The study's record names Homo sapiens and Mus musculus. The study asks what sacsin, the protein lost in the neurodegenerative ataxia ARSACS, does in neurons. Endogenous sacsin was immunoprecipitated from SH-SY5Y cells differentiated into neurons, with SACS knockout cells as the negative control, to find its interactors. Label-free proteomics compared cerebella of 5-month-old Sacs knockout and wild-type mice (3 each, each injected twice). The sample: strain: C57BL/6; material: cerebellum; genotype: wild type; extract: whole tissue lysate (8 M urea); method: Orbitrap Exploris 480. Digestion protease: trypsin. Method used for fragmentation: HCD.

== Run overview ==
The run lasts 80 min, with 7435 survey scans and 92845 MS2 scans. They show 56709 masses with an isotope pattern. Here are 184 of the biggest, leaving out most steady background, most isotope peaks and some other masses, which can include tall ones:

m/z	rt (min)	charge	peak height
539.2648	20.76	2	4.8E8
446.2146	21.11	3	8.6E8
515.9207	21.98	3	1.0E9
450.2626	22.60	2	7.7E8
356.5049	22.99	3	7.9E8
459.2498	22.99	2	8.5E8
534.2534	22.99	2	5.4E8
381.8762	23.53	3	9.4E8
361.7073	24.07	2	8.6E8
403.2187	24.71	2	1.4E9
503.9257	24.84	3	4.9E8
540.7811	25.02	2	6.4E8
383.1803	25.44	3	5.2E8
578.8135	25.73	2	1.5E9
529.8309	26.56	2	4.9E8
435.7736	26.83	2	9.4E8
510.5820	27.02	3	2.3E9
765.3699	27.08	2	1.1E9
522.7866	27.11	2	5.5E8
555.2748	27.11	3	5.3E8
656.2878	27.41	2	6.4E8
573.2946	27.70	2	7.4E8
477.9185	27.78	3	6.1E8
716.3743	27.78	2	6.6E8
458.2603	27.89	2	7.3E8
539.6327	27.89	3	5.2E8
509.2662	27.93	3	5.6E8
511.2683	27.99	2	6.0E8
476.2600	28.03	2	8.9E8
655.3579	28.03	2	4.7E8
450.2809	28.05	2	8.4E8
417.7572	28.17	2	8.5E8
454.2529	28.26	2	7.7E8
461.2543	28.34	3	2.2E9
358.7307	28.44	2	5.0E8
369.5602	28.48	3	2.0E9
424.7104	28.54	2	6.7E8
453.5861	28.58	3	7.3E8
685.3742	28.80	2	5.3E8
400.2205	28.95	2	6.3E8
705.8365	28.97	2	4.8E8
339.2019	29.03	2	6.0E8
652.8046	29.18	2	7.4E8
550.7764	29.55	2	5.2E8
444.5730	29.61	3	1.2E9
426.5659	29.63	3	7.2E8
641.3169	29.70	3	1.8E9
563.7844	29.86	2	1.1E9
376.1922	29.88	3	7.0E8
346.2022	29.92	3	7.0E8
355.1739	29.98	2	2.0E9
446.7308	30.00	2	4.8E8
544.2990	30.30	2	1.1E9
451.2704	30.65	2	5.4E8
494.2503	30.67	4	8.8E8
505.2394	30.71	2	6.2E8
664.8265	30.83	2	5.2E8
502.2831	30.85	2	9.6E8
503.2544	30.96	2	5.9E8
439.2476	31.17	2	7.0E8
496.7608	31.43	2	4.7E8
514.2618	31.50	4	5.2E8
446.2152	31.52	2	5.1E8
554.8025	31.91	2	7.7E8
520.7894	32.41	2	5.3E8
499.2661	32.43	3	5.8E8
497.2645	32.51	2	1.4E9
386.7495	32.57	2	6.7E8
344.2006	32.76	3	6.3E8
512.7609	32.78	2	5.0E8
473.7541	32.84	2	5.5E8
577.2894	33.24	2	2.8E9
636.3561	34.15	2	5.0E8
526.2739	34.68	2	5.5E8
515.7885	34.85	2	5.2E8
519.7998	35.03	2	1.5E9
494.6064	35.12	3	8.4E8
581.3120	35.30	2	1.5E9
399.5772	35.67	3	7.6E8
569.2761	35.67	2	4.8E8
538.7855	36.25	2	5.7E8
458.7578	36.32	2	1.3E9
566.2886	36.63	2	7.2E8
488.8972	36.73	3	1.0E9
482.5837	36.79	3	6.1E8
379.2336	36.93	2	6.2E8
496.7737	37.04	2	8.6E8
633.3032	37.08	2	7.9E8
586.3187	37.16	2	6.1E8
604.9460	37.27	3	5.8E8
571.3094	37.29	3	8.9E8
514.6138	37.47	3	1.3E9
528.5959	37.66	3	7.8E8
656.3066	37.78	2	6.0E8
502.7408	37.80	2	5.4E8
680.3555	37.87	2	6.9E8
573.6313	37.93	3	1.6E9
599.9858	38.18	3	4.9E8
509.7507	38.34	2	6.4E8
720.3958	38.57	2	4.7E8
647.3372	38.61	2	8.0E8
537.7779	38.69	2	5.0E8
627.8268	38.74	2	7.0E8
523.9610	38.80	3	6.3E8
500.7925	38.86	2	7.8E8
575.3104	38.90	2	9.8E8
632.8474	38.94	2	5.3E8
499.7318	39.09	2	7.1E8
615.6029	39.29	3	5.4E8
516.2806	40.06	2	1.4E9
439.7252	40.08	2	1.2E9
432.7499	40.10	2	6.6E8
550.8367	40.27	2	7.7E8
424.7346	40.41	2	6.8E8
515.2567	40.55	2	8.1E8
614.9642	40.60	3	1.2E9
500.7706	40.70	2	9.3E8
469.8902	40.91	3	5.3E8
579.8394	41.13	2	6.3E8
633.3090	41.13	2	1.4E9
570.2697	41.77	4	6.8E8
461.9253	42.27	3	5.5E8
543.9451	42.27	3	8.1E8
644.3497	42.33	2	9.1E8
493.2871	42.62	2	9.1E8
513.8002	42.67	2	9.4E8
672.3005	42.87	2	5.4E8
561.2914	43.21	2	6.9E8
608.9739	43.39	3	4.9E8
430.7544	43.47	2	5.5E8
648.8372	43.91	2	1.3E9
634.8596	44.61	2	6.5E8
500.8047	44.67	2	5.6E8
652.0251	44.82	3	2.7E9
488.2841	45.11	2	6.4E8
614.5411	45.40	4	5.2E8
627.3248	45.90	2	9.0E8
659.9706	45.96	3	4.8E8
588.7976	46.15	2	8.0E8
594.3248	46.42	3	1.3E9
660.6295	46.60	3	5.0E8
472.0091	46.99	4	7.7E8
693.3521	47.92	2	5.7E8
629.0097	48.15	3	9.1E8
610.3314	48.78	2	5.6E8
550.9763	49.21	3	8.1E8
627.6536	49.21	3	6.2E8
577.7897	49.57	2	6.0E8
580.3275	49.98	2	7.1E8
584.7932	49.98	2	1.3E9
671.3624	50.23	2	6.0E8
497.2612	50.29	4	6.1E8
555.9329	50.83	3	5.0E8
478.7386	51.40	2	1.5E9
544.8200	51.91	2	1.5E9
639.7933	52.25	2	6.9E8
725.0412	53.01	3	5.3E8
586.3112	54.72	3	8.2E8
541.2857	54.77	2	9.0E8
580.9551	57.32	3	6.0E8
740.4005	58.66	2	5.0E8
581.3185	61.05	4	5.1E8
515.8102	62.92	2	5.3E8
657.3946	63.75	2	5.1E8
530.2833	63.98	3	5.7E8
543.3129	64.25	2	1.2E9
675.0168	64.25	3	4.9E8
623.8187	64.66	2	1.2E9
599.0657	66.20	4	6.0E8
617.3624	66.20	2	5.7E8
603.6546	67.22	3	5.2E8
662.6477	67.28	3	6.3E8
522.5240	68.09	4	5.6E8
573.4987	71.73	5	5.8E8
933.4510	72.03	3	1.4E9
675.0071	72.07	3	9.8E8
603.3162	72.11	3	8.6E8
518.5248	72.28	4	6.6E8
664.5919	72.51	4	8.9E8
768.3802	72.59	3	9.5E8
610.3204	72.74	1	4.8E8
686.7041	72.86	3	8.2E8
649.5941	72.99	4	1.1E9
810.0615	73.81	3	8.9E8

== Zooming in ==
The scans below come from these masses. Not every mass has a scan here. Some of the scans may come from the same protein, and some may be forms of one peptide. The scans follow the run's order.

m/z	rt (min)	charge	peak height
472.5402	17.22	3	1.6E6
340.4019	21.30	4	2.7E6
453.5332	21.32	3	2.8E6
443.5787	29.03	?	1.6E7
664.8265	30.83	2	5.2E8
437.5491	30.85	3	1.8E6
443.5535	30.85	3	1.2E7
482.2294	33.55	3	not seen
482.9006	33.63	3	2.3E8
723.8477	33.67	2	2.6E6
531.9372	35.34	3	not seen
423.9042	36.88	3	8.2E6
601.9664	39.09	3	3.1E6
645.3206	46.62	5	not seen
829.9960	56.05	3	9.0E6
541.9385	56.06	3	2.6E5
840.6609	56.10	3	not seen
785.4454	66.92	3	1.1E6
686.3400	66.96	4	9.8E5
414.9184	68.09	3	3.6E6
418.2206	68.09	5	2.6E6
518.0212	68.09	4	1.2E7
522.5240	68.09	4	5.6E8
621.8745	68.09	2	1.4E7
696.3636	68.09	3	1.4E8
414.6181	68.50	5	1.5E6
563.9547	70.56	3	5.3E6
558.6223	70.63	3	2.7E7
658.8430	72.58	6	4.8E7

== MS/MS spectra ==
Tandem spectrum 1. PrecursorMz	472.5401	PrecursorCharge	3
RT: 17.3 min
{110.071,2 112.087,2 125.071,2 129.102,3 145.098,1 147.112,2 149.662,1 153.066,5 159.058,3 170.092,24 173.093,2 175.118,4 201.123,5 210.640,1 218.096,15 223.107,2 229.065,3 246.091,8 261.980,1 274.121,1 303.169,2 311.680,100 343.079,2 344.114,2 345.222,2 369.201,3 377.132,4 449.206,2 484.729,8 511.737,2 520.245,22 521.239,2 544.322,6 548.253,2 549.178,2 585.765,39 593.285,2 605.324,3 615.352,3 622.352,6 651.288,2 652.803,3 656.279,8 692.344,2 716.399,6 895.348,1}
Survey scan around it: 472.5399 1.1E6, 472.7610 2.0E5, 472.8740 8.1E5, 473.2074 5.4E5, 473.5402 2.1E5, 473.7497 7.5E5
Call: NMMAAC[Carbamidomethyl]DPRHGR, 99%
Protein: Tubulin beta-4B chain (Tubb4b, P68372) (or a close relative)
Marked peaks:
* 175.12 = y1
* 369.20 = y3
* 622.35 = y5
* 311.68 = y5(2+)
* 449.21 = y7(2+)
* 484.73 = y8(2+)
* 520.25 = y9(2+)
* 585.77 = y10(2+)
* 651.29 = y11(2+)
* 246.09 = b2
* 377.13 = b3
* 605.32 = y5-17
* 303.17 = y5-17(2+)
* 511.74 = y9-17(2+)
* 229.07 = b2-17
* 218.10 = a2
* 274.12 = MAA internal
* 110.07 = imm H
* 112.09 = imm R-17

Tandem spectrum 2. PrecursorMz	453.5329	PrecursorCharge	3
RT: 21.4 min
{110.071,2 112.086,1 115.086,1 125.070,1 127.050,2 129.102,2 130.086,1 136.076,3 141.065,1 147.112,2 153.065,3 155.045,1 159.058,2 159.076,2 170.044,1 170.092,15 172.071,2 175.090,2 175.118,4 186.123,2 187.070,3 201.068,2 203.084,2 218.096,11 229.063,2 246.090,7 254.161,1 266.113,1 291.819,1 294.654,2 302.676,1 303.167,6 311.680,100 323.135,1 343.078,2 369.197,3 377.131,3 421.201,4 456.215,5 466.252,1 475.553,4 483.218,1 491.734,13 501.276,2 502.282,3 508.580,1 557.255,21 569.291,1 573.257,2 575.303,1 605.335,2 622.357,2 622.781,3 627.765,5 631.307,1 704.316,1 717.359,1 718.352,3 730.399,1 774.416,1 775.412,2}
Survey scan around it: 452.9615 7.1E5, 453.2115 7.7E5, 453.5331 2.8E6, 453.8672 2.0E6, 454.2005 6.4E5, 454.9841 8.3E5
Against scan 1, the neutral mass is about 57.02 Da lighter. Recurring here: that scan's b2, b3, y1, y3, y5 and y5(2+). Shifted by that mass, divided by the ion's charge: that scan's y8(2+) to 456.22, y9(2+) to 491.73, y10(2+) to 557.26, y11(2+) to 622.78.
Call: NMMAACDPRHGR, 99%
Protein: Tubulin beta-4B chain (Tubb4b, P68372) (or a close relative)
Marked peaks:
* 175.12 = y1
* 369.20 = y3
* 622.36 = y5
* 311.68 = y5(2+)
* 456.22 = y8(2+)
* 491.73 = y9(2+)
* 557.26 = y10(2+)
* 622.78 = y11(2+)
* 246.09 = b2
* 377.13 = b3
* 303.17 = y5-17(2+)
* 483.22 = y9-17(2+)
* 229.06 = b2-17
* 218.10 = a2
* 175.09 = MA-28 internal
* 203.08 = MA internal
* 254.16 = PR internal
* 110.07 = imm H
* 112.09 = imm R-17

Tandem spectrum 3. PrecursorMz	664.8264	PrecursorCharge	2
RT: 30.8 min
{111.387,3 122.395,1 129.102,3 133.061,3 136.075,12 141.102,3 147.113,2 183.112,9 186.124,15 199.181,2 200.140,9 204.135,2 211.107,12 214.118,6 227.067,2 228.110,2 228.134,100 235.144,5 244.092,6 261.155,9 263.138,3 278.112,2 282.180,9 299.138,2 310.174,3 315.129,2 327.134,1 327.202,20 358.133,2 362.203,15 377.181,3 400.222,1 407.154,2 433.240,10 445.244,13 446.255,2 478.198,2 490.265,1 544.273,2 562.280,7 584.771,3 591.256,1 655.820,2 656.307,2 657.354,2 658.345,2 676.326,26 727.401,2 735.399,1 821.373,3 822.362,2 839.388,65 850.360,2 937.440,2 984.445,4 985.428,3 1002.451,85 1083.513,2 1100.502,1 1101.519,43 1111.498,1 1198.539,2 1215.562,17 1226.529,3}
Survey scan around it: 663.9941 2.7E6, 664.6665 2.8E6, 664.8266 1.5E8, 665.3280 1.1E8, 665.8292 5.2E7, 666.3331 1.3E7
Call: INVYYNEATGGK, 99%
Protein: Tubulin beta-4B chain (Tubb4b, P68372)
Marked peaks:
* 147.11 = y1
* 204.14 = y2
* 261.16 = y3
* 362.20 = y4
* 433.24 = y5
* 562.28 = y6
* 676.33 = y7
* 839.39 = y8
* 1002.45 = y9
* 1101.52 = y10
* 1215.56 = y11
* 228.13 = b2
* 327.20 = b3
* 490.27 = b4
* 129.10 = y1-18
* 186.12 = y2-18
* 544.27 = y6-18
* 821.37 = y8-18
* 822.36 = y8-17
* 984.45 = y9-18
* 985.43 = y9-17
* 1083.51 = y10-18
* 1198.54 = y11-17
* 211.11 = b2-17
* 310.17 = b3-17
* 200.14 = a2
* 655.82 = prec-18(2+)
* 656.31 = prec-17(2+)
* 214.12 = NV internal
* 235.14 = VY-28 internal
* 244.09 = NE internal
* 263.14 = VY internal
* 278.11 = YN internal
* 299.14 = YY-28 internal
* 315.13 = NEA internal
* 327.13 = YY internal
* 377.18 = NVY internal
* 407.15 = YNE internal
* 136.08 = imm Y

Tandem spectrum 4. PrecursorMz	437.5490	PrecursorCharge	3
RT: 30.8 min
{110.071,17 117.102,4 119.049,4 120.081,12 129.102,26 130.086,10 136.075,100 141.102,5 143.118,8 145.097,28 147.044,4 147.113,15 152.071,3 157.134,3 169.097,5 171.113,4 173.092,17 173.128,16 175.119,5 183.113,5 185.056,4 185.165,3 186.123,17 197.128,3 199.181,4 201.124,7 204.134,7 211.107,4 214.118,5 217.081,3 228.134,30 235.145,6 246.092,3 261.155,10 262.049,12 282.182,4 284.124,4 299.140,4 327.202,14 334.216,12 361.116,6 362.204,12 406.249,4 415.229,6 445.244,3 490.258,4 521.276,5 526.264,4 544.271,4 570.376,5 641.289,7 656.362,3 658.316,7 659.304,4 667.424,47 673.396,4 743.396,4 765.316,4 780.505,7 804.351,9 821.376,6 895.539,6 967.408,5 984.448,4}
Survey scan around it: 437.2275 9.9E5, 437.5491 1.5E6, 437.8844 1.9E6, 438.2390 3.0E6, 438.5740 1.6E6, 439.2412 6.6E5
Compared with scan 3, the neutral mass is about 18.01 Da lighter. The peaks in common include scan 3's b2, b3, y1, y2, y3 and y4. Moved by the same mass: scan 3's y6 to 544.27, y7 to 658.32, y8 to 821.38, y9 to 984.45.
Call: INVYYNE[Dehydrated]ATGGK, 65%; INVYYNEAT[Dehydrated]GGK, 15%; anything else, 20%
Protein: Tubulin beta-4B chain (Tubb4b, P68372), if the peptide is right
Marked peaks (best match):
* 147.11 = y1
* 204.13 = y2
* 261.16 = y3
* 362.20 = y4
* 544.27 = y6
* 658.32 = y7
* 821.38 = y8
* 984.45 = y9
* 228.13 = b2
* 327.20 = b3
* 129.10 = y1-18
* 130.09 = y1-17
* 186.12 = y2-18
* 173.09 = y4-17(2+)
* 415.23 = y5-18
* 526.26 = y6-18
* 641.29 = y7-17
* 804.35 = y8-17
* 967.41 = y9-17
* 211.11 = b2-17
* 214.12 = NV internal
* 284.12 = E[Dehydrated]AT internal
* 136.08 = imm Y

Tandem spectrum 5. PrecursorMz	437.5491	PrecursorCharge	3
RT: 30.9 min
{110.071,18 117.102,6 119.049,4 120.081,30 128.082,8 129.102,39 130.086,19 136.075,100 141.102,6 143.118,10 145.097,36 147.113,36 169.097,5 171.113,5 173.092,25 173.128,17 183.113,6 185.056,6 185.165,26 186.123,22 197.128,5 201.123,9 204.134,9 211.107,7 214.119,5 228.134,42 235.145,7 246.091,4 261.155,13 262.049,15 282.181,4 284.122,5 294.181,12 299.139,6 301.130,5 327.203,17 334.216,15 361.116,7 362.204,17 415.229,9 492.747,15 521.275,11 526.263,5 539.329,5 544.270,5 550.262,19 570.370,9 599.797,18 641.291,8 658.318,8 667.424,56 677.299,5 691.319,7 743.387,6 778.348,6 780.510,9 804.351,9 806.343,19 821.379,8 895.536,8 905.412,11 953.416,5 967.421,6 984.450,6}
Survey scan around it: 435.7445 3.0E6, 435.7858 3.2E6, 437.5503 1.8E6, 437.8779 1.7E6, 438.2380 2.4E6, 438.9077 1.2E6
Relative to scan 3, this peptide measures about 18.01 Da lighter. Recurring here: scan 3's b2, b3, y1, y2, y3 and y4. Shifted by that mass: that scan's y6 to 544.27, y7 to 658.32, y8 to 821.38, y9 to 984.45.
Call: INVYYNE[Dehydrated]ATGGK, 75%; INVYYNEAT[Dehydrated]GGK, 10%; anything else, 15%
Protein: Tubulin beta-4B chain (Tubb4b, P68372)
Marked peaks (best match):
* 147.11 = y1
* 204.13 = y2
* 261.16 = y3
* 362.20 = y4
* 544.27 = y6
* 658.32 = y7
* 821.38 = y8
* 984.45 = y9
* 228.13 = b2
* 327.20 = b3
* 129.10 = y1-18
* 130.09 = y1-17
* 186.12 = y2-18
* 173.09 = y4-17(2+)
* 415.23 = y5-18
* 526.26 = y6-18
* 641.29 = y7-17
* 804.35 = y8-17
* 967.42 = y9-17
* 211.11 = b2-17
* 284.12 = E[Dehydrated]AT internal
* 136.08 = imm Y

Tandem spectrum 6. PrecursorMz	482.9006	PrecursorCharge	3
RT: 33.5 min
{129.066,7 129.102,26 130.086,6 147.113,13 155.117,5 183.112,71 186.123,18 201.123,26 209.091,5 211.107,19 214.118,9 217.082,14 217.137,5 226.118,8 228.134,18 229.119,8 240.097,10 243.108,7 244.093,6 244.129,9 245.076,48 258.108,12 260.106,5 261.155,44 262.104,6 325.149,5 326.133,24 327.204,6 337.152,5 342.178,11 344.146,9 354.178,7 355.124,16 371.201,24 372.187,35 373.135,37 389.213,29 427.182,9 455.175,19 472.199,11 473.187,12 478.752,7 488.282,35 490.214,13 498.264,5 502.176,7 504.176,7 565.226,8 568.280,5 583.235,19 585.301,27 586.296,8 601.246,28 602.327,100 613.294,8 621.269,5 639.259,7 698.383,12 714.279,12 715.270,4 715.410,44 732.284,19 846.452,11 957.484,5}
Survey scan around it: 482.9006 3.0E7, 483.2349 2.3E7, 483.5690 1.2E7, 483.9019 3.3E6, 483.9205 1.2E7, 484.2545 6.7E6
Call: EVDEQMLNVQNK, 99%
Protein: Tubulin beta-4B chain (Tubb4b, P68372) (or a close relative)
Marked peaks:
* 147.11 = y1
* 261.16 = y2
* 389.21 = y3
* 488.28 = y4
* 602.33 = y5
* 715.41 = y6
* 846.45 = y7
* 229.12 = b2
* 344.15 = b3
* 473.19 = b4
* 601.25 = b5
* 732.28 = b6
* 129.10 = y1-18
* 130.09 = y1-17
* 244.13 = y2-17
* 371.20 = y3-18
* 372.19 = y3-17
* 585.30 = y5-17
* 698.38 = y6-17
* 957.48 = y8-17
* 211.11 = b2-18
* 326.13 = b3-18
* 455.18 = b4-18
* 583.24 = b5-18
* 714.28 = b6-18
* 201.12 = a2
* 186.12 = NV-28 internal
* 214.12 = NV internal
* 217.08 = DE-28 internal
* 228.13 = LN internal
* 240.10 = EQ-18 internal
* 243.11 = QN internal
* 245.08 = DE internal
* 258.11 = EQ internal
* 260.11 = QM internal
* 327.20 = LNV internal
* 342.18 = NVQ internal
* 355.12 = DEQ-18 internal
* 373.14 = DEQ internal
* 504.18 = DEQM internal

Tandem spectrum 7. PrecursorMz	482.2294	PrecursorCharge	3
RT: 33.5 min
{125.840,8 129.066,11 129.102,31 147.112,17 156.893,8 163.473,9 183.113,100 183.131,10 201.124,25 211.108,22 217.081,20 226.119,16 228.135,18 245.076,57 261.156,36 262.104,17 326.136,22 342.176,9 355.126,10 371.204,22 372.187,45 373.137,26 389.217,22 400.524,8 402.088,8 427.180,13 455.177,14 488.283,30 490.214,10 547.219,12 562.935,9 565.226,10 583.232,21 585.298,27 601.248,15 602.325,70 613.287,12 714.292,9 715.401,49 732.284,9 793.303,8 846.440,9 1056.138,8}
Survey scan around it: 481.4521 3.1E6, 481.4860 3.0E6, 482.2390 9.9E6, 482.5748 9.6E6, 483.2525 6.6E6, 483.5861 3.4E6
Relative to scan 6, the neutral mass is about 2.01 Da lighter. The peaks in common include scan 6's y1, y2, y3, y4 and y5.
Call: [Glu->pyro-Glu]-EVDEQM[Oxidation]LNVQNK, 75%; anything else, 25%
Protein: Tubulin beta-4B chain (Tubb4b, P68372) (or a close relative), if the peptide is right
Marked peaks:
* 147.11 = y1
* 261.16 = y2
* 389.22 = y3
* 488.28 = y4
* 602.33 = y5
* 211.11 = b2
* 326.14 = b3
* 455.18 = b4
* 583.23 = b5
* 129.10 = y1-18
* 371.20 = y3-18
* 372.19 = y3-17
* 585.30 = y5-17
* 565.23 = b5-18
* 183.11 = a2
* 427.18 = a4
* 217.08 = DE-28 internal
* 228.14 = LN internal
* 245.08 = DE internal
* 342.18 = NVQ internal
* 355.13 = DEQ-18 internal
* 373.14 = DEQ internal

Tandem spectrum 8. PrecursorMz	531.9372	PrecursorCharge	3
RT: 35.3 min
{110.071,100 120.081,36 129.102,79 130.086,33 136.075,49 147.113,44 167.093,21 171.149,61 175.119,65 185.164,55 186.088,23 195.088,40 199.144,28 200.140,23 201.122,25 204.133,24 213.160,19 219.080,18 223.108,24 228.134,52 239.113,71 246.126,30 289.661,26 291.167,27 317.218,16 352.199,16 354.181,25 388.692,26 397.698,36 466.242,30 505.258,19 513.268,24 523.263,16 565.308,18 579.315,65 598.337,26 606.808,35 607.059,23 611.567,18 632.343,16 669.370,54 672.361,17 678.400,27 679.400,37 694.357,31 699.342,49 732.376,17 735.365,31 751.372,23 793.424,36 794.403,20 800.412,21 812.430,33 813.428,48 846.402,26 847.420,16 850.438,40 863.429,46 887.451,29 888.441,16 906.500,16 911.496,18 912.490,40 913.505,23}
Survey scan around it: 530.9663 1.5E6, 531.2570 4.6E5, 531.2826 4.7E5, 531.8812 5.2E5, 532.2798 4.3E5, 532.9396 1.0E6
Call: RIHNGESMAYLFR, 99%
Protein: Phosphoribosyl pyrophosphate synthase-associated protein 1 (Prpsap1, Q9D0M1)
Marked peaks:
* 175.12 = y1
* 598.34 = y4
* 669.37 = y5
* 800.41 = y6
* 887.45 = y7
* 204.13 = b3(2+)
* 289.66 = b5(2+)
* 354.18 = b6(2+)
* 397.70 = b7(2+)
* 388.69 = b7-18(2+)
* 110.07 = imm H
* 120.08 = imm F
* 136.08 = imm Y

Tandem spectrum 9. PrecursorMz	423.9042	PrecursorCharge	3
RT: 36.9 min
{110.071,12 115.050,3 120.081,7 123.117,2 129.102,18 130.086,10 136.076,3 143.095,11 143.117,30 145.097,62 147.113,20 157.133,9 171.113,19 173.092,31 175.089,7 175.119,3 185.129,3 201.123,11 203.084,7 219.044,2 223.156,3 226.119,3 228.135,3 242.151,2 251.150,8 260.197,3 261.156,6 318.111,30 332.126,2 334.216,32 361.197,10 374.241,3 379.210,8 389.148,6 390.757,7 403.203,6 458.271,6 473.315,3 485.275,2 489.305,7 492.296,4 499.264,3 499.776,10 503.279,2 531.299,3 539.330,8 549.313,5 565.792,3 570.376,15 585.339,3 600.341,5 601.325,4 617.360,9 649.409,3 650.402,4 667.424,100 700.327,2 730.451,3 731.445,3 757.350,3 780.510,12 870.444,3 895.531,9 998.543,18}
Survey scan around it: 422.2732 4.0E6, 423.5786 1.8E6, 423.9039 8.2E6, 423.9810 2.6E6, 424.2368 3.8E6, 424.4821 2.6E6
Call: TAVCDIPPRGLK, 99%
Protein: Tubulin beta-4B chain (Tubb4b, P68372) (or a close relative)
Marked peaks:
* 147.11 = y1
* 260.20 = y2
* 473.32 = y4
* 570.38 = y5
* 667.42 = y6
* 334.22 = y6(2+)
* 780.51 = y7
* 390.76 = y7(2+)
* 895.53 = y8
* 998.54 = y9
* 499.78 = y9(2+)
* 549.31 = y10(2+)
* 173.09 = b2
* 700.33 = b7
* 129.10 = y1-18
* 130.09 = y1-17
* 650.40 = y6-17
* 145.10 = a2
* 143.12 = AV-28 internal
* 171.11 = AV internal
* 175.09 = VC-28 internal
* 203.08 = VC internal
* 219.04 = CD internal
* 318.11 = VCD internal
* 332.13 = CDI internal
* 389.15 = AVCD internal

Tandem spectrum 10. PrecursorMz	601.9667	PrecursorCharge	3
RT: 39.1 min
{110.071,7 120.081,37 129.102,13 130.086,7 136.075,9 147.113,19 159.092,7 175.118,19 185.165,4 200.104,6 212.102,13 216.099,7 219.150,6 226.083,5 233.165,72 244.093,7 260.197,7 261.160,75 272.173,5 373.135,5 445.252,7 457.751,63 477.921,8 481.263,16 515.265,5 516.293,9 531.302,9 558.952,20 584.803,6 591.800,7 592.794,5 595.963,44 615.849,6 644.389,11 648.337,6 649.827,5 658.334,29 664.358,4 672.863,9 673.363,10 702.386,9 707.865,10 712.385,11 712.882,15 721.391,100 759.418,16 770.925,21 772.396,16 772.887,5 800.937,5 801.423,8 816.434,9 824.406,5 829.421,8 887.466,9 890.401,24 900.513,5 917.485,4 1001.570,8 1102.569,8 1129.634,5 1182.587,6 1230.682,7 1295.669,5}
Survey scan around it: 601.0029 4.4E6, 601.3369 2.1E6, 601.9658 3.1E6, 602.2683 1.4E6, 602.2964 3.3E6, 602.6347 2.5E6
Call: ENEVFRDWNSRVPR, 90%
Protein: Zinc finger CCCH domain-containing protein 18 (Zc3h18, Q0P678)
Marked peaks:
* 175.12 = y1
* 272.17 = y2
* 457.75 = y7(2+)
* 515.27 = y8(2+)
* 558.95 = y13(3+)
* 244.09 = b2
* 373.14 = b3
* 890.40 = b7
* 584.80 = y9-17(2+)
* 658.33 = y10-17(2+)
* 707.87 = y11-17(2+)
* 772.40 = y12-17(2+)
* 829.42 = y13-17(2+)
* 226.08 = b2-18
* 216.10 = a2
* 595.96 = prec-18(3+)
* 120.08 = imm F
* 159.09 = imm W
Further peaks fit a co-eluting peptide: RNFILDQTNVSAAAQR (3+, m/z 601.99): y4 445.25, b4 531.30, b5 644.39, y7 702.39, b6 759.42, y8 816.43, y9 917.49, b9 1102.57

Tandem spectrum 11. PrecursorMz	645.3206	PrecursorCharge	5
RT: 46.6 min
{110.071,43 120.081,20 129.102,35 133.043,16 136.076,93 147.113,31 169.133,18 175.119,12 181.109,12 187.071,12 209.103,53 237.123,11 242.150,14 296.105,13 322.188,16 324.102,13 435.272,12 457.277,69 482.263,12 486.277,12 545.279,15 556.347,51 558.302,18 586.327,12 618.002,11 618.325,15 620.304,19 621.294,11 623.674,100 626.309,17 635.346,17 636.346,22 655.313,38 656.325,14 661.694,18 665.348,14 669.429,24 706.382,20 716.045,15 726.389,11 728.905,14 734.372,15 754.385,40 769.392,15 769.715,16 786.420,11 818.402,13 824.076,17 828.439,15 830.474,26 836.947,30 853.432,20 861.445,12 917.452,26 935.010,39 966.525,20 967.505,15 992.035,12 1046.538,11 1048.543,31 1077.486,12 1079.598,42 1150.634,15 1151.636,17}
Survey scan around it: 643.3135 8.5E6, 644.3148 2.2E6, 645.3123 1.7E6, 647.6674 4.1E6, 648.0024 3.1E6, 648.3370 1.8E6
Call: ARPSDQVYC[Carbamidomethyl]YNPVTDSWSTVRPLRQAR, 90%
Protein: Kelch repeat and BTB domain-containing protein 11 (Kbtbd11, Q8BNW9)
Marked peaks:
* 175.12 = y1
* 728.91 = y12(2+)
* 486.28 = y12(3+)
* 786.42 = y13(2+)
* 836.95 = y14(2+)
* 558.30 = y14(3+)
* 935.01 = y16(2+)
* 623.67 = y16(3+)
* 992.04 = y17(2+)
* 661.69 = y17(3+)
* 716.05 = y18(3+)
* 769.39 = y19(3+)
* 655.31 = b6
* 754.39 = b7
* 917.45 = b8
* 1077.49 = b9
* 828.44 = y14-17(2+)
* 726.39 = a7
* 133.04 = imm C(cam)
* 136.08 = imm Y

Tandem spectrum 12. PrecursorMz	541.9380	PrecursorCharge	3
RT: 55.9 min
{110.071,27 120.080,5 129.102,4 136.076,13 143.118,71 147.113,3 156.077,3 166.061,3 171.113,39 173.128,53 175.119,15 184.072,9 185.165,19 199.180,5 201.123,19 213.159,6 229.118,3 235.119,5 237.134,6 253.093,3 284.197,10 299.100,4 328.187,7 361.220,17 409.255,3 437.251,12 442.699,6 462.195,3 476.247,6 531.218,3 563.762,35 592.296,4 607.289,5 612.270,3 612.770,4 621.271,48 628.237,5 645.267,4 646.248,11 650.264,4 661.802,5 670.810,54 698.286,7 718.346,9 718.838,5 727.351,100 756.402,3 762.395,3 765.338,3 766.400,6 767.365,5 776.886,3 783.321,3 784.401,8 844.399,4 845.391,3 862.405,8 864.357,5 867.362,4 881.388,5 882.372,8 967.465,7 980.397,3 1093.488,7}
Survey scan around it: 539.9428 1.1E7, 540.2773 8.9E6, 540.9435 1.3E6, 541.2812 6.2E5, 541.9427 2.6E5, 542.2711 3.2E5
Call: AVLVDLEPGTMDSVR, carrying a sodium ion in place of a proton (+21.982 Da) at an undetermined site, 90%
Protein: Tubulin beta-4B chain (Tubb4b, P68372) (or a close relative)
Marked peaks:
* 175.12 = y1
* 361.22 = y3
* 476.25 = y4
* 607.29 = y5
* 862.41 = y8
* 621.27 = y11(2+)
* 670.81 = y12(2+)
* 727.35 = y13(2+)
* 776.89 = y14(2+)
* 171.11 = b2
* 284.20 = b3
* 762.40 = b7
* 844.40 = y8-18
* 612.27 = y11-18(2+)
* 661.80 = y12-18(2+)
* 718.35 = y13-18(2+)
* 718.84 = y13-17(2+)
* 143.12 = a2
* 185.17 = VL-28 internal
* 213.16 = VL internal
* 612.77 = y11-18(2+)+i

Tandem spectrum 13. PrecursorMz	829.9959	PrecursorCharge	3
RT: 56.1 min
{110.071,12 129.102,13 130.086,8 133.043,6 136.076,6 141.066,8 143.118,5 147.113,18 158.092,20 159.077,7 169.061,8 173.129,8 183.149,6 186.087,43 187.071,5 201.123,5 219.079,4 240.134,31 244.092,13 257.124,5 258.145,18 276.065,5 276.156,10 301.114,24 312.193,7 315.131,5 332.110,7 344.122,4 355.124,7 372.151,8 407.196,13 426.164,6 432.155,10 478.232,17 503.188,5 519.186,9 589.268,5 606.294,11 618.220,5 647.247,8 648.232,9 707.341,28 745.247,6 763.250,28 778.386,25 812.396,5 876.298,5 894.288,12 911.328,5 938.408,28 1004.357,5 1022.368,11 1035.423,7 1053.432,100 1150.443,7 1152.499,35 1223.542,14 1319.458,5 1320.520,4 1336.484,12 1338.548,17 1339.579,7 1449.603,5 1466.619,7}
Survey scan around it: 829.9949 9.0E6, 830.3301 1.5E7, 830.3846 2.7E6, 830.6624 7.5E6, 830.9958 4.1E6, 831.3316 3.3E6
Call: NADMSEDMQQDAVDC[Carbamidomethyl]ATQAMEK, 99%
Protein: Dynein light chain 2, cytoplasmic (Dynll2, Q9D0M5)
Marked peaks:
* 147.11 = y1
* 276.16 = y2
* 407.20 = y3
* 478.23 = y4
* 606.29 = y5
* 707.34 = y6
* 778.39 = y7
* 938.41 = y8
* 1053.43 = y9
* 1152.50 = y10
* 1223.54 = y11
* 1338.55 = y12
* 1466.62 = y13
* 186.09 = b2
* 301.11 = b3
* 432.16 = b4
* 519.19 = b5
* 648.23 = b6
* 763.25 = b7
* 894.29 = b8
* 1022.37 = b9
* 1336.48 = b12
* 129.10 = y1-18
* 130.09 = y1-17
* 258.15 = y2-18
* 589.27 = y5-17
* 1035.42 = y9-18
* 1449.60 = y13-17
* 169.06 = b2-17
* 745.25 = b7-18
* 876.30 = b8-18
* 1004.36 = b9-18
* 1319.46 = b12-17
* 158.09 = a2
* 159.08 = AD-28 internal
* 187.07 = AD internal
* 219.08 = MS internal
* 244.09 = QD internal
* 257.12 = QQ internal
* 276.07 = DC[Carbamidomethyl] internal
* 315.13 = QDA internal
* 332.11 = SED internal
* 372.15 = QQD internal
* 503.19 = DMQQ internal
* 133.04 = imm C(cam)

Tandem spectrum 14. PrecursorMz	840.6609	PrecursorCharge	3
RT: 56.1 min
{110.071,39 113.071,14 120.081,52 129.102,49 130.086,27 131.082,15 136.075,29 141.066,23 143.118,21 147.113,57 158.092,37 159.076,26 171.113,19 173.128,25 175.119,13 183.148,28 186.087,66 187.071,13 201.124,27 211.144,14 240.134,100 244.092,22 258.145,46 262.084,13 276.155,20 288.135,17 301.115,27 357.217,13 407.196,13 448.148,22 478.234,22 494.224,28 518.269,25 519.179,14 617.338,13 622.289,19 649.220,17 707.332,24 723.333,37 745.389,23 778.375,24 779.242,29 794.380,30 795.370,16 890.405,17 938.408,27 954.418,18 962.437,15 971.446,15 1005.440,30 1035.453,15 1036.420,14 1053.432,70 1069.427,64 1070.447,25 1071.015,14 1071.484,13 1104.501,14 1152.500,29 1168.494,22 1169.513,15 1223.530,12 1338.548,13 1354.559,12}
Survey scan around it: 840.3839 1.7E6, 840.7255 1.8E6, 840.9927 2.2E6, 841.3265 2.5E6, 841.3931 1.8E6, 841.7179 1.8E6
Compared with scan 13, this peptide measures about 31.99 Da heavier. Shared peaks include that scan's y4, y6, y7, y8, y9, y10, y11 and y12.
Call: NADM[Oxidation]SEDM[Oxidation]QQDAVDC[Carbamidomethyl]ATQAMEK, 99%
Protein: Dynein light chain 2, cytoplasmic (Dynll2, Q9D0M5)
Marked peaks:
* 147.11 = y1
* 276.16 = y2
* 407.20 = y3
* 478.23 = y4
* 707.33 = y6
* 778.38 = y7
* 938.41 = y8
* 1053.43 = y9
* 1152.50 = y10
* 1223.53 = y11
* 1338.55 = y12
* 186.09 = b2
* 301.12 = b3
* 448.15 = b4
* 779.24 = b7
* 129.10 = y1-18
* 130.09 = y1-17
* 258.15 = y2-18
* 1036.42 = y9-17
* 158.09 = a2

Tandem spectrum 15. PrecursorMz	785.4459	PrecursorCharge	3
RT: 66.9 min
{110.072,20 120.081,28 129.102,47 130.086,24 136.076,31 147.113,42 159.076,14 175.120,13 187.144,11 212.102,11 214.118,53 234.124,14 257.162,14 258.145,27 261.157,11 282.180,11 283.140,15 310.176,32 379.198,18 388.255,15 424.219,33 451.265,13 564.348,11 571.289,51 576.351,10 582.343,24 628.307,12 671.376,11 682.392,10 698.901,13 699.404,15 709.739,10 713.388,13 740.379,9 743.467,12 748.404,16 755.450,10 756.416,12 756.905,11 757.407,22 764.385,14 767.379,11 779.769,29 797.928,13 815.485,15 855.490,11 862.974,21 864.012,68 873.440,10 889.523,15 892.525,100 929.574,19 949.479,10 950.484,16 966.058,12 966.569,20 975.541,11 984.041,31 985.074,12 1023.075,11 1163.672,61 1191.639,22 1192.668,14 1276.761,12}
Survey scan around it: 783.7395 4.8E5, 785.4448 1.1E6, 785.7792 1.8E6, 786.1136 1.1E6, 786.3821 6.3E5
Call: [Gln->pyro-Glu]-QVVNFGPGPAKLPHSVLLEIQK, 99%
Protein: Phosphoserine aminotransferase (Psat1, Q99K85)
Marked peaks:
* 147.11 = y1
* 388.26 = y3
* 743.47 = y6
* 929.57 = y8
* 1163.67 = y10
* 582.34 = y10(2+)
* 1276.76 = y11
* 815.49 = y15(2+)
* 864.01 = y16(2+)
* 892.53 = y17(2+)
* 966.06 = y18(2+)
* 1023.08 = y19(2+)
* 682.39 = y19(3+)
* 310.18 = b3
* 424.22 = b4
* 571.29 = b5
* 628.31 = b6
* 950.48 = b10
* 1191.64 = b12
* 713.39 = b14(2+)
* 756.91 = b15(2+)
* 862.97 = b17(2+)
* 984.04 = b19(2+)
* 129.10 = y1-18
* 130.09 = y1-17
* 257.16 = y2-18
* 258.15 = y2-17
* 855.49 = y16-17(2+)
* 797.93 = b16-17(2+)
* 282.18 = a3
* 779.77 = prec-17(3+)
* 212.10 = GPG internal
* 214.12 = VN internal
* 451.27 = PGPAK internal
* 564.35 = PGPAKL internal
* 110.07 = imm H
* 120.08 = imm F

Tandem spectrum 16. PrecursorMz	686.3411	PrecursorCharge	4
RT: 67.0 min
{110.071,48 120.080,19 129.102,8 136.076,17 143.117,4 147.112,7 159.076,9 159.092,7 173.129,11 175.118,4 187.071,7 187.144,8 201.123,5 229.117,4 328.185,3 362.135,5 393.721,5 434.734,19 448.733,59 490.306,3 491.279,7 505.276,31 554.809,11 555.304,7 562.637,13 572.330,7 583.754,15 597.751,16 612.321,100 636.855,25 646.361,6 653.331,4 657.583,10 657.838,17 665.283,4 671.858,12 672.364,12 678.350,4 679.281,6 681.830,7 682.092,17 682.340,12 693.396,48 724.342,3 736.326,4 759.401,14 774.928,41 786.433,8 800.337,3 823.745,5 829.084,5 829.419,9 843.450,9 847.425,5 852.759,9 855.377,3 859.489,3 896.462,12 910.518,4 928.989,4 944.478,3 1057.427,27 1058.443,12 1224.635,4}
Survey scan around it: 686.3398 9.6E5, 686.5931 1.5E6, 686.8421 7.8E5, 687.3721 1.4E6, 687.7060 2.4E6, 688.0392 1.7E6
Call: DAAYRFMSDHYLEVLREPAVFGR, 99%
Protein: Kelch repeat and BTB domain-containing protein 11 (Kbtbd11, Q8BNW9)
Marked peaks:
* 175.12 = y1
* 646.36 = y6
* 572.33 = y10(2+)
* 636.86 = y11(2+)
* 693.40 = y12(2+)
* 774.93 = y13(2+)
* 843.45 = y14(2+)
* 562.64 = y14(3+)
* 944.48 = y16(2+)
* 829.08 = y20(3+)
* 852.76 = y21(3+)
* 657.58 = y22(4+)
* 187.07 = b2
* 724.34 = b6
* 855.38 = b7
* 1057.43 = b9
* 597.75 = b10(2+)
* 679.28 = b11(2+)
* 800.34 = b13(2+)
* 159.08 = a2
* 681.83 = prec-18(4+)
* 682.09 = prec-17(4+)
* 201.12 = EV-28 internal
* 229.12 = EV internal
* 110.07 = imm H
* 120.08 = imm F
* 136.08 = imm Y
* 657.84 = y22(4+)+i
* 682.34 = prec-17(4+)+i
* 829.42 = y20(3+)+i

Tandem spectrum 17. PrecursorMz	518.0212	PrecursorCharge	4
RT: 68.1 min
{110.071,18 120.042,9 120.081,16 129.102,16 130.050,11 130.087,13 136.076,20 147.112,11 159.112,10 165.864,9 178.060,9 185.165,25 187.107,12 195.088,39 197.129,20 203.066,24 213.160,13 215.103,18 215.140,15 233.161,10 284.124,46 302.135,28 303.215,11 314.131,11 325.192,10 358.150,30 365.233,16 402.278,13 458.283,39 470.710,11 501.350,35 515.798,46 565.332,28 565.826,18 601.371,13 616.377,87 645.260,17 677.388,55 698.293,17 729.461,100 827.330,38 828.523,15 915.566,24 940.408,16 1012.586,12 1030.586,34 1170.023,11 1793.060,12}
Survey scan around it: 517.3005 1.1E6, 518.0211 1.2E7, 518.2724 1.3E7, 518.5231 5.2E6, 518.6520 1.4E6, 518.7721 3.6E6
Call: GHYTEGAE[Dehydrated]LVDSVLDVVRK, 75%; GHYT[Dehydrated]EGAELVDSVLDVVRK, 10%; anything else, 15%
Protein: Tubulin beta-4B chain (Tubb4b, P68372) (or a close relative)
Marked peaks (best match):
* 147.11 = y1
* 303.22 = y2
* 402.28 = y3
* 501.35 = y4
* 616.38 = y5
* 729.46 = y6
* 365.23 = y6(2+)
* 828.52 = y7
* 915.57 = y8
* 458.28 = y8(2+)
* 1030.59 = y9
* 515.80 = y9(2+)
* 565.33 = y10(2+)
* 677.39 = y12(2+)
* 195.09 = b2
* 358.15 = b3
* 645.26 = b6
* 827.33 = b8
* 940.41 = b9
* 470.71 = b9(2+)
* 129.10 = y1-18
* 130.09 = y1-17
* 1012.59 = y9-18
* 314.13 = b6-18(2+)
* 698.29 = b7-18
* 159.11 = SV-28 internal
* 185.17 = LV-28 internal
* 187.11 = SV internal
* 203.07 = DS internal
* 213.16 = LV internal
* 215.10 = VD internal
* 284.12 = VDS-18 internal
* 302.14 = VDS internal
* 110.07 = imm H
* 136.08 = imm Y

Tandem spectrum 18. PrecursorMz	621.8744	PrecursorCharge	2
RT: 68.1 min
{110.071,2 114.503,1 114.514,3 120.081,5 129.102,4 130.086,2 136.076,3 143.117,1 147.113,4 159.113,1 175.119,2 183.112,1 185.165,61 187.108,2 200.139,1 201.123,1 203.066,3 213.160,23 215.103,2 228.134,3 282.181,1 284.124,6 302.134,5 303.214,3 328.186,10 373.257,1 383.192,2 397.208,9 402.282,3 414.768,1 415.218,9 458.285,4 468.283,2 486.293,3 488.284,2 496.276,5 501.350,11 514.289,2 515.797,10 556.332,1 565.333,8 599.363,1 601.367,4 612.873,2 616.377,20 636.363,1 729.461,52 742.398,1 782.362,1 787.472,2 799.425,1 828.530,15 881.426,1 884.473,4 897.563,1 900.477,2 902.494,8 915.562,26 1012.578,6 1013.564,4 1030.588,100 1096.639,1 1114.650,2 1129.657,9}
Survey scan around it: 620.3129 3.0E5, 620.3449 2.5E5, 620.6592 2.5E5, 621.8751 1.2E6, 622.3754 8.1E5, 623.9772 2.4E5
Call: LVDSVLDVVRK, 99%
Protein: Tubulin beta-4B chain (Tubb4b, P68372) (or a close relative)
Marked peaks:
* 147.11 = y1
* 303.21 = y2
* 402.28 = y3
* 501.35 = y4
* 616.38 = y5
* 729.46 = y6
* 828.53 = y7
* 414.77 = y7(2+)
* 915.56 = y8
* 458.29 = y8(2+)
* 1030.59 = y9
* 515.80 = y9(2+)
* 1129.66 = y10
* 565.33 = y10(2+)
* 213.16 = b2
* 328.19 = b3
* 415.22 = b4
* 514.29 = b5
* 742.40 = b7
* 1096.64 = b10
* 129.10 = y1-18
* 130.09 = y1-17
* 1012.58 = y9-18
* 1013.56 = y9-17
* 556.33 = y10-18(2+)
* 397.21 = b4-18
* 496.28 = b5-18
* 185.17 = a2
* 486.29 = a5
* 612.87 = prec-18(2+)
* 159.11 = SV-28 internal
* 187.11 = SV internal
* 203.07 = DS internal
* 215.10 = VD internal
* 284.12 = VDS-18 internal
* 302.13 = VDS internal

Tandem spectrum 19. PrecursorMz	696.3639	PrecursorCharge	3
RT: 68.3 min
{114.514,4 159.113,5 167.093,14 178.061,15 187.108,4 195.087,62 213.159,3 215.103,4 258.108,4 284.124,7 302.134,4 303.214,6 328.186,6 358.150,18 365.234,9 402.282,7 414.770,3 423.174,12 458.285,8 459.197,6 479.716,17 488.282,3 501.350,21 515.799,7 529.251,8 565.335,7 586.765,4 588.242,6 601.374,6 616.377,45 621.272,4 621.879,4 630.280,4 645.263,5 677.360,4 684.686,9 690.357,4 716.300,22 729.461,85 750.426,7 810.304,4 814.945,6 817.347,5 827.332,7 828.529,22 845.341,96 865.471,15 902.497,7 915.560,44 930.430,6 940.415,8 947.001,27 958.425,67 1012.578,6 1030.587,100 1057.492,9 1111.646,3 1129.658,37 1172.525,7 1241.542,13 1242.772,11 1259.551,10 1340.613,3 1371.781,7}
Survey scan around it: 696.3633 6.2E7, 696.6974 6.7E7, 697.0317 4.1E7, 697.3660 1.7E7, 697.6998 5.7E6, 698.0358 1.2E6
Compared with scan 18, this peptide measures about 844.34 Da heavier. The two peak together, so the shorter may have broken off the longer in the ion source. The peaks in common include that scan's y7, y7(2+), y8, y8(2+), y9, y9(2+), y10 and y10(2+). Shifted by that mass: that scan's b2 to 1057.49 (b10 here), b3 to 1172.53 (b11 here), b4 to 1259.55 (b12 here).
Call: GHYTEGAELVDSVLDVVRK, 99%
Protein: Tubulin beta-4B chain (Tubb4b, P68372) (or a close relative)
Marked peaks:
* 303.21 = y2
* 402.28 = y3
* 501.35 = y4
* 616.38 = y5
* 729.46 = y6
* 365.23 = y6(2+)
* 828.53 = y7
* 414.77 = y7(2+)
* 915.56 = y8
* 458.29 = y8(2+)
* 1030.59 = y9
* 515.80 = y9(2+)
* 1129.66 = y10
* 565.34 = y10(2+)
* 621.88 = y11(2+)
* 1371.78 = y12
* 750.43 = y14(2+)
* 814.95 = y15(2+)
* 865.47 = y16(2+)
* 947.00 = y17(2+)
* 677.36 = y18(3+)
* 195.09 = b2
* 358.15 = b3
* 459.20 = b4
* 588.24 = b5
* 645.26 = b6
* 716.30 = b7
* 845.34 = b8
* 423.17 = b8(2+)
* 958.43 = b9
* 479.72 = b9(2+)
* 1057.49 = b10
* 529.25 = b10(2+)
* 1172.53 = b11
* 586.77 = b11(2+)
* 1259.55 = b12
* 630.28 = b12(2+)
* 1012.58 = y9-18
* 1111.65 = y10-18
* 827.33 = b8-18
* 940.42 = b9-18
* 1241.54 = b12-18
* 621.27 = b12-18(2+)
* 1340.61 = b13-18
* 167.09 = a2
* 817.35 = a8
* 930.43 = a9
* 690.36 = prec-18(3+)
* 159.11 = SV-28 internal
* 187.11 = SV internal
* 213.16 = LV internal
* 215.10 = VD internal
* 258.11 = EGA internal
* 284.12 = VDS-18 internal
* 302.13 = VDS internal
* 328.19 = LVD internal

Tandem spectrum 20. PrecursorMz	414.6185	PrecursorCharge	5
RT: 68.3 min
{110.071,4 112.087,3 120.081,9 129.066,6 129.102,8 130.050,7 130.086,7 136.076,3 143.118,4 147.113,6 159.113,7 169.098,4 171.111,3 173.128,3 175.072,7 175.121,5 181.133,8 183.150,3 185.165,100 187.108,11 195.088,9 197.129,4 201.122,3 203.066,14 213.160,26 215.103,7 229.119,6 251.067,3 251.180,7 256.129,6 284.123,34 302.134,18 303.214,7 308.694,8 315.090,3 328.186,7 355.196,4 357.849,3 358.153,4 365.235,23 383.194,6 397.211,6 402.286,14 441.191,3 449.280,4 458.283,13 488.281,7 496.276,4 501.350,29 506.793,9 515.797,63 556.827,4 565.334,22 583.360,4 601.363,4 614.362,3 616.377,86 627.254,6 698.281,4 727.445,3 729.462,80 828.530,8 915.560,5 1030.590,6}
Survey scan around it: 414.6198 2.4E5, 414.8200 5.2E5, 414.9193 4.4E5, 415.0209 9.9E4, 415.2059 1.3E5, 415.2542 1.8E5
Relative to scan 19, this peptide measures about 18.01 Da lighter. The peaks in common include scan 19's y6, y6(2+), y7, y8, y8(2+), y9, y9(2+) and y10(2+). Shifted by that mass: that scan's b4 to 441.19, b6 to 627.25, b7 to 698.28.
Call: GHYT[Dehydrated]EGAELVDSVLDVVRK, 65%; GHYTE[Dehydrated]GAELVDSVLDVVRK, 20%; anything else, 15%
Protein: Tubulin beta-4B chain (Tubb4b, P68372) (or a close relative)
Marked peaks (best match):
* 147.11 = y1
* 303.21 = y2
* 402.29 = y3
* 501.35 = y4
* 251.18 = y4(2+)
* 616.38 = y5
* 308.69 = y5(2+)
* 729.46 = y6
* 365.24 = y6(2+)
* 828.53 = y7
* 915.56 = y8
* 458.28 = y8(2+)
* 1030.59 = y9
* 515.80 = y9(2+)
* 565.33 = y10(2+)
* 195.09 = b2
* 358.15 = b3
* 441.19 = b4
* 627.25 = b6
* 698.28 = b7
* 129.10 = y1-18
* 130.09 = y1-17
* 449.28 = y8-18(2+)
* 506.79 = y9-18(2+)
* 556.83 = y10-17(2+)
* 129.07 = GA internal
* 159.11 = SV-28 internal
* 169.10 = SV-18 internal
* 175.07 = DS-28 internal
* 185.17 = LV-28 internal
* 187.11 = SV internal
* 201.12 = LD-28 internal
* 203.07 = DS internal
* 213.16 = LV internal
* 215.10 = VD internal
* 229.12 = LD internal
* 284.12 = VDS-18 internal
* 302.13 = VDS internal
* 328.19 = LVD internal
* 110.07 = imm H
* 112.09 = imm R-17
* 136.08 = imm Y

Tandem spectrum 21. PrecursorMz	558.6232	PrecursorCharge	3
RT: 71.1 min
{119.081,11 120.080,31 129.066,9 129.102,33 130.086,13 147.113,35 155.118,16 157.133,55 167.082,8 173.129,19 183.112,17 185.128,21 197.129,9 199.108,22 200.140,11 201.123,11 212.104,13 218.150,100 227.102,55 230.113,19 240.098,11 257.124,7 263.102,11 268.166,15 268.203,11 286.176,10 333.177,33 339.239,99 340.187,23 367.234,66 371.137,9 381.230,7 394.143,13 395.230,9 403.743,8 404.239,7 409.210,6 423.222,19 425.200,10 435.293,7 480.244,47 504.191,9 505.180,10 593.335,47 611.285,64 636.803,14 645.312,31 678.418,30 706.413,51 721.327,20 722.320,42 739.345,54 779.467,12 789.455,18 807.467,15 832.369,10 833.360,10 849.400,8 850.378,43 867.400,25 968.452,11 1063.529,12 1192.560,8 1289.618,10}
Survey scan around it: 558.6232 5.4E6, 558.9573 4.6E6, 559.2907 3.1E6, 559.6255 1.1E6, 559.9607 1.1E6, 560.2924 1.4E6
Call: ALTVPE[Dehydrated]LTQQMFDAK, 70%; ALTVPELT[Dehydrated]QQMFDAK, 15%; anything else, 15%
Protein: Tubulin beta-4B chain (Tubb4b, P68372) (or a close relative)
Marked peaks (best match):
* 147.11 = y1
* 218.15 = y2
* 333.18 = y3
* 480.24 = y4
* 611.29 = y5
* 739.35 = y6
* 867.40 = y7
* 968.45 = y8
* 1192.56 = y10
* 1289.62 = y11
* 645.31 = y11(2+)
* 185.13 = b2
* 286.18 = b3
* 706.41 = b7
* 807.47 = b8
* 129.10 = y1-18
* 130.09 = y1-17
* 200.14 = y2-18
* 201.12 = y2-17
* 721.33 = y6-18
* 722.32 = y6-17
* 850.38 = y7-17
* 425.20 = y7-18(2+)
* 1063.53 = y9-18
* 636.80 = y11-17(2+)
* 268.17 = b3-18
* 367.23 = b4-18
* 789.46 = b8-18
* 157.13 = a2
* 678.42 = a7
* 779.47 = a8
* 197.13 = VP internal
* 212.10 = TQ-18 internal
* 230.11 = TQ internal
* 257.12 = QQ internal
* 263.10 = FD internal
* 394.14 = MFD internal
* 409.21 = TVPE[Dehydrated] internal
* 423.22 = PE[Dehydrated]LT internal
* 120.08 = imm F

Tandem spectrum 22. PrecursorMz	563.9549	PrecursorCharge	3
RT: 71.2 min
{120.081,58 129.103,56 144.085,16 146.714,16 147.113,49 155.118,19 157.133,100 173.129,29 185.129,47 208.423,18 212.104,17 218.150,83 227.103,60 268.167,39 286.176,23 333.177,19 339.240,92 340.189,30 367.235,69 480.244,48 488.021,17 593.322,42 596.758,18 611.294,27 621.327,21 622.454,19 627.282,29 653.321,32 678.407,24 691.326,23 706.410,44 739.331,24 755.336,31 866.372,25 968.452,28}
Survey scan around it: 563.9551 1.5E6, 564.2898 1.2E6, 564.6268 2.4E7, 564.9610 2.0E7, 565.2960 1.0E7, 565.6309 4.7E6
Call: ALTVPE[Dehydrated]LTQQM[Oxidation]FDAK, 50%; ALTVPELT[Dehydrated]QQM[Oxidation]FDAK, 35%; anything else, 15%
Protein: Tubulin beta-4B chain (Tubb4b, P68372) (or a close relative)
Marked peaks (best match):
* 147.11 = y1
* 218.15 = y2
* 333.18 = y3
* 480.24 = y4
* 627.28 = y5
* 755.34 = y6
* 653.32 = y11(2+)
* 185.13 = b2
* 286.18 = b3
* 593.32 = b6
* 706.41 = b7
* 129.10 = y1-18
* 866.37 = y7-17
* 268.17 = b3-18
* 367.24 = b4-18
* 157.13 = a2
* 120.08 = imm F

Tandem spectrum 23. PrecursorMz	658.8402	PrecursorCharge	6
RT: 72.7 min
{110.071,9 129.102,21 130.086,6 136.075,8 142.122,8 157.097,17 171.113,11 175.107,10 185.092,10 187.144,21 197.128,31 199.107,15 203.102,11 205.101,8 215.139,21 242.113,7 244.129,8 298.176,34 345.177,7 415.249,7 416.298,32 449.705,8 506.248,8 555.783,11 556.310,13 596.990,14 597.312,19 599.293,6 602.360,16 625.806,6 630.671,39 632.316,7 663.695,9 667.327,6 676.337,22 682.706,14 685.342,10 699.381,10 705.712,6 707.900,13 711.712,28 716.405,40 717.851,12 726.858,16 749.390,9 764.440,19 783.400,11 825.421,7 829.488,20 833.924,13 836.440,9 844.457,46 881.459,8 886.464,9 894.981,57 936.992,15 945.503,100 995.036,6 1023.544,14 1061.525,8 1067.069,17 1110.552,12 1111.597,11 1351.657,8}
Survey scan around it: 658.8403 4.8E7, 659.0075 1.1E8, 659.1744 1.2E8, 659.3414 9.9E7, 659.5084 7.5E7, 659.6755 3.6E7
Call: LTTPTYGDLNHLVSATMSGVTTC[Carbamidomethyl]LRFPGQLNADLRK, 90%
Protein: Tubulin beta-4B chain (Tubb4b, P68372) (or a close relative)
Marked peaks:
* 416.30 = y3
* 602.36 = y5
* 716.41 = y6
* 829.49 = y7
* 415.25 = y7(2+)
* 556.31 = y10(2+)
* 707.90 = y12(2+)
* 764.44 = y13(2+)
* 844.46 = y14(2+)
* 894.98 = y15(2+)
* 596.99 = y15(3+)
* 945.50 = y16(2+)
* 630.67 = y16(3+)
* 995.04 = y17(2+)
* 663.70 = y17(3+)
* 1023.54 = y18(2+)
* 682.71 = y18(3+)
* 1067.07 = y19(2+)
* 711.71 = y19(3+)
* 215.14 = b2
* 129.10 = y1-18
* 130.09 = y1-17
* 699.38 = y6-17
* 886.46 = y15-17(2+)
* 936.99 = y16-17(2+)
* 197.13 = b2-18
* 298.18 = b3-18
* 783.40 = b15-18(2+)
* 833.92 = b16-18(2+)
* 187.14 = a2
* 157.10 = GV internal
* 171.11 = TP-28 internal
* 175.11 = TT-28 internal
* 185.09 = TT-18 internal
* 199.11 = TP internal
* 203.10 = TT internal
* 244.13 = SGV internal
* 345.18 = SGVT internal
* 110.07 = imm H
* 136.08 = imm Y

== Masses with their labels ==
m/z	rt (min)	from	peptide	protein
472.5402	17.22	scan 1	NMMAAC[Carbamidomethyl]DPRHGR	Tubb4b (or a close relative)
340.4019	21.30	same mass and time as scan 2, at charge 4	NMMAACDPRHGR	Tubb4b (or a close relative)
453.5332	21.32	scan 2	NMMAACDPRHGR	Tubb4b (or a close relative)
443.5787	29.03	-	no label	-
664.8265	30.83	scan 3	INVYYNEATGGK	Tubb4b
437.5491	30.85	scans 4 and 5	INVYYNE[Dehydrated]ATGGK (site uncertain)	Tubb4b
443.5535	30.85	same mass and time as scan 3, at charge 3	INVYYNEATGGK	Tubb4b
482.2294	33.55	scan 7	[Glu->pyro-Glu]-EVDEQM[Oxidation]LNVQNK (uncertain)	Tubb4b (or a close relative), if the peptide is right
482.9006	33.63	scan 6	EVDEQMLNVQNK	Tubb4b (or a close relative)
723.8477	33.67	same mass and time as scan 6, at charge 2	EVDEQMLNVQNK	Tubb4b (or a close relative)
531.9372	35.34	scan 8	RIHNGESMAYLFR	Prpsap1
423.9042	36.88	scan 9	TAVCDIPPRGLK	Tubb4b (or a close relative)
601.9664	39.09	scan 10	ENEVFRDWNSRVPR	Zc3h18
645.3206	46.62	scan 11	ARPSDQVYC[Carbamidomethyl]YNPVTDSWSTVRPLRQAR	Kbtbd11
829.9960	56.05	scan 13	NADMSEDMQQDAVDC[Carbamidomethyl]ATQAMEK	Dynll2
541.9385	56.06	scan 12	AVLVDLEPGTMDSVR plus a sodium ion in place of a proton (+21.982 Da), site not determined	Tubb4b (or a close relative)
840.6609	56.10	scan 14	NADM[Oxidation]SEDM[Oxidation]QQDAVDC[Carbamidomethyl]ATQAMEK	Dynll2
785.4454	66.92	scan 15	[Gln->pyro-Glu]-QVVNFGPGPAKLPHSVLLEIQK	Psat1
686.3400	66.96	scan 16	DAAYRFMSDHYLEVLREPAVFGR	Kbtbd11
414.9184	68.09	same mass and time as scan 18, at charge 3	LVDSVLDVVRK	Tubb4b (or a close relative)
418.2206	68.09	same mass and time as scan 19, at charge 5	GHYTEGAELVDSVLDVVRK	Tubb4b (or a close relative)
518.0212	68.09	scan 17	GHYTEGAE[Dehydrated]LVDSVLDVVRK (site uncertain)	Tubb4b (or a close relative)
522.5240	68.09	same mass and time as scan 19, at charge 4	GHYTEGAELVDSVLDVVRK	Tubb4b (or a close relative)
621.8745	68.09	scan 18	LVDSVLDVVRK	Tubb4b (or a close relative)
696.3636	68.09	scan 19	GHYTEGAELVDSVLDVVRK	Tubb4b (or a close relative)
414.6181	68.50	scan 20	GHYT[Dehydrated]EGAELVDSVLDVVRK (site uncertain)	Tubb4b (or a close relative)
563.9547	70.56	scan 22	ALTVPE[Dehydrated]LTQQM[Oxidation]FDAK (site uncertain)	Tubb4b (or a close relative)
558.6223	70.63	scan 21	ALTVPE[Dehydrated]LTQQMFDAK (site uncertain)	Tubb4b (or a close relative)
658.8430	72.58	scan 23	LTTPTYGDLNHLVSATMSGVTTC[Carbamidomethyl]LRFPGQLNADLRK	Tubb4b (or a close relative)

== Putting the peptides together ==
- Scans 1, 2, 3, 5, 6, 9, 12, 17, 18, 19, 20, 21, 22 and 23: 9 peptides of Tubulin beta-4B chain (Tubb4b, P68372). These scans cover residues 47-58, 63-77, 104-122, 217-252, 283-309, 325-336 and 351-362 of its 445 residues. 8 of the peptides could also come from a close relative. Scans 4 and 7 may belong here too.
- Scans 11 and 16: 2 peptides of Kelch repeat and BTB domain-containing protein 11 (Kbtbd11, Q8BNW9). These scans cover residues 259-281 and 382-408 of its 633 residues.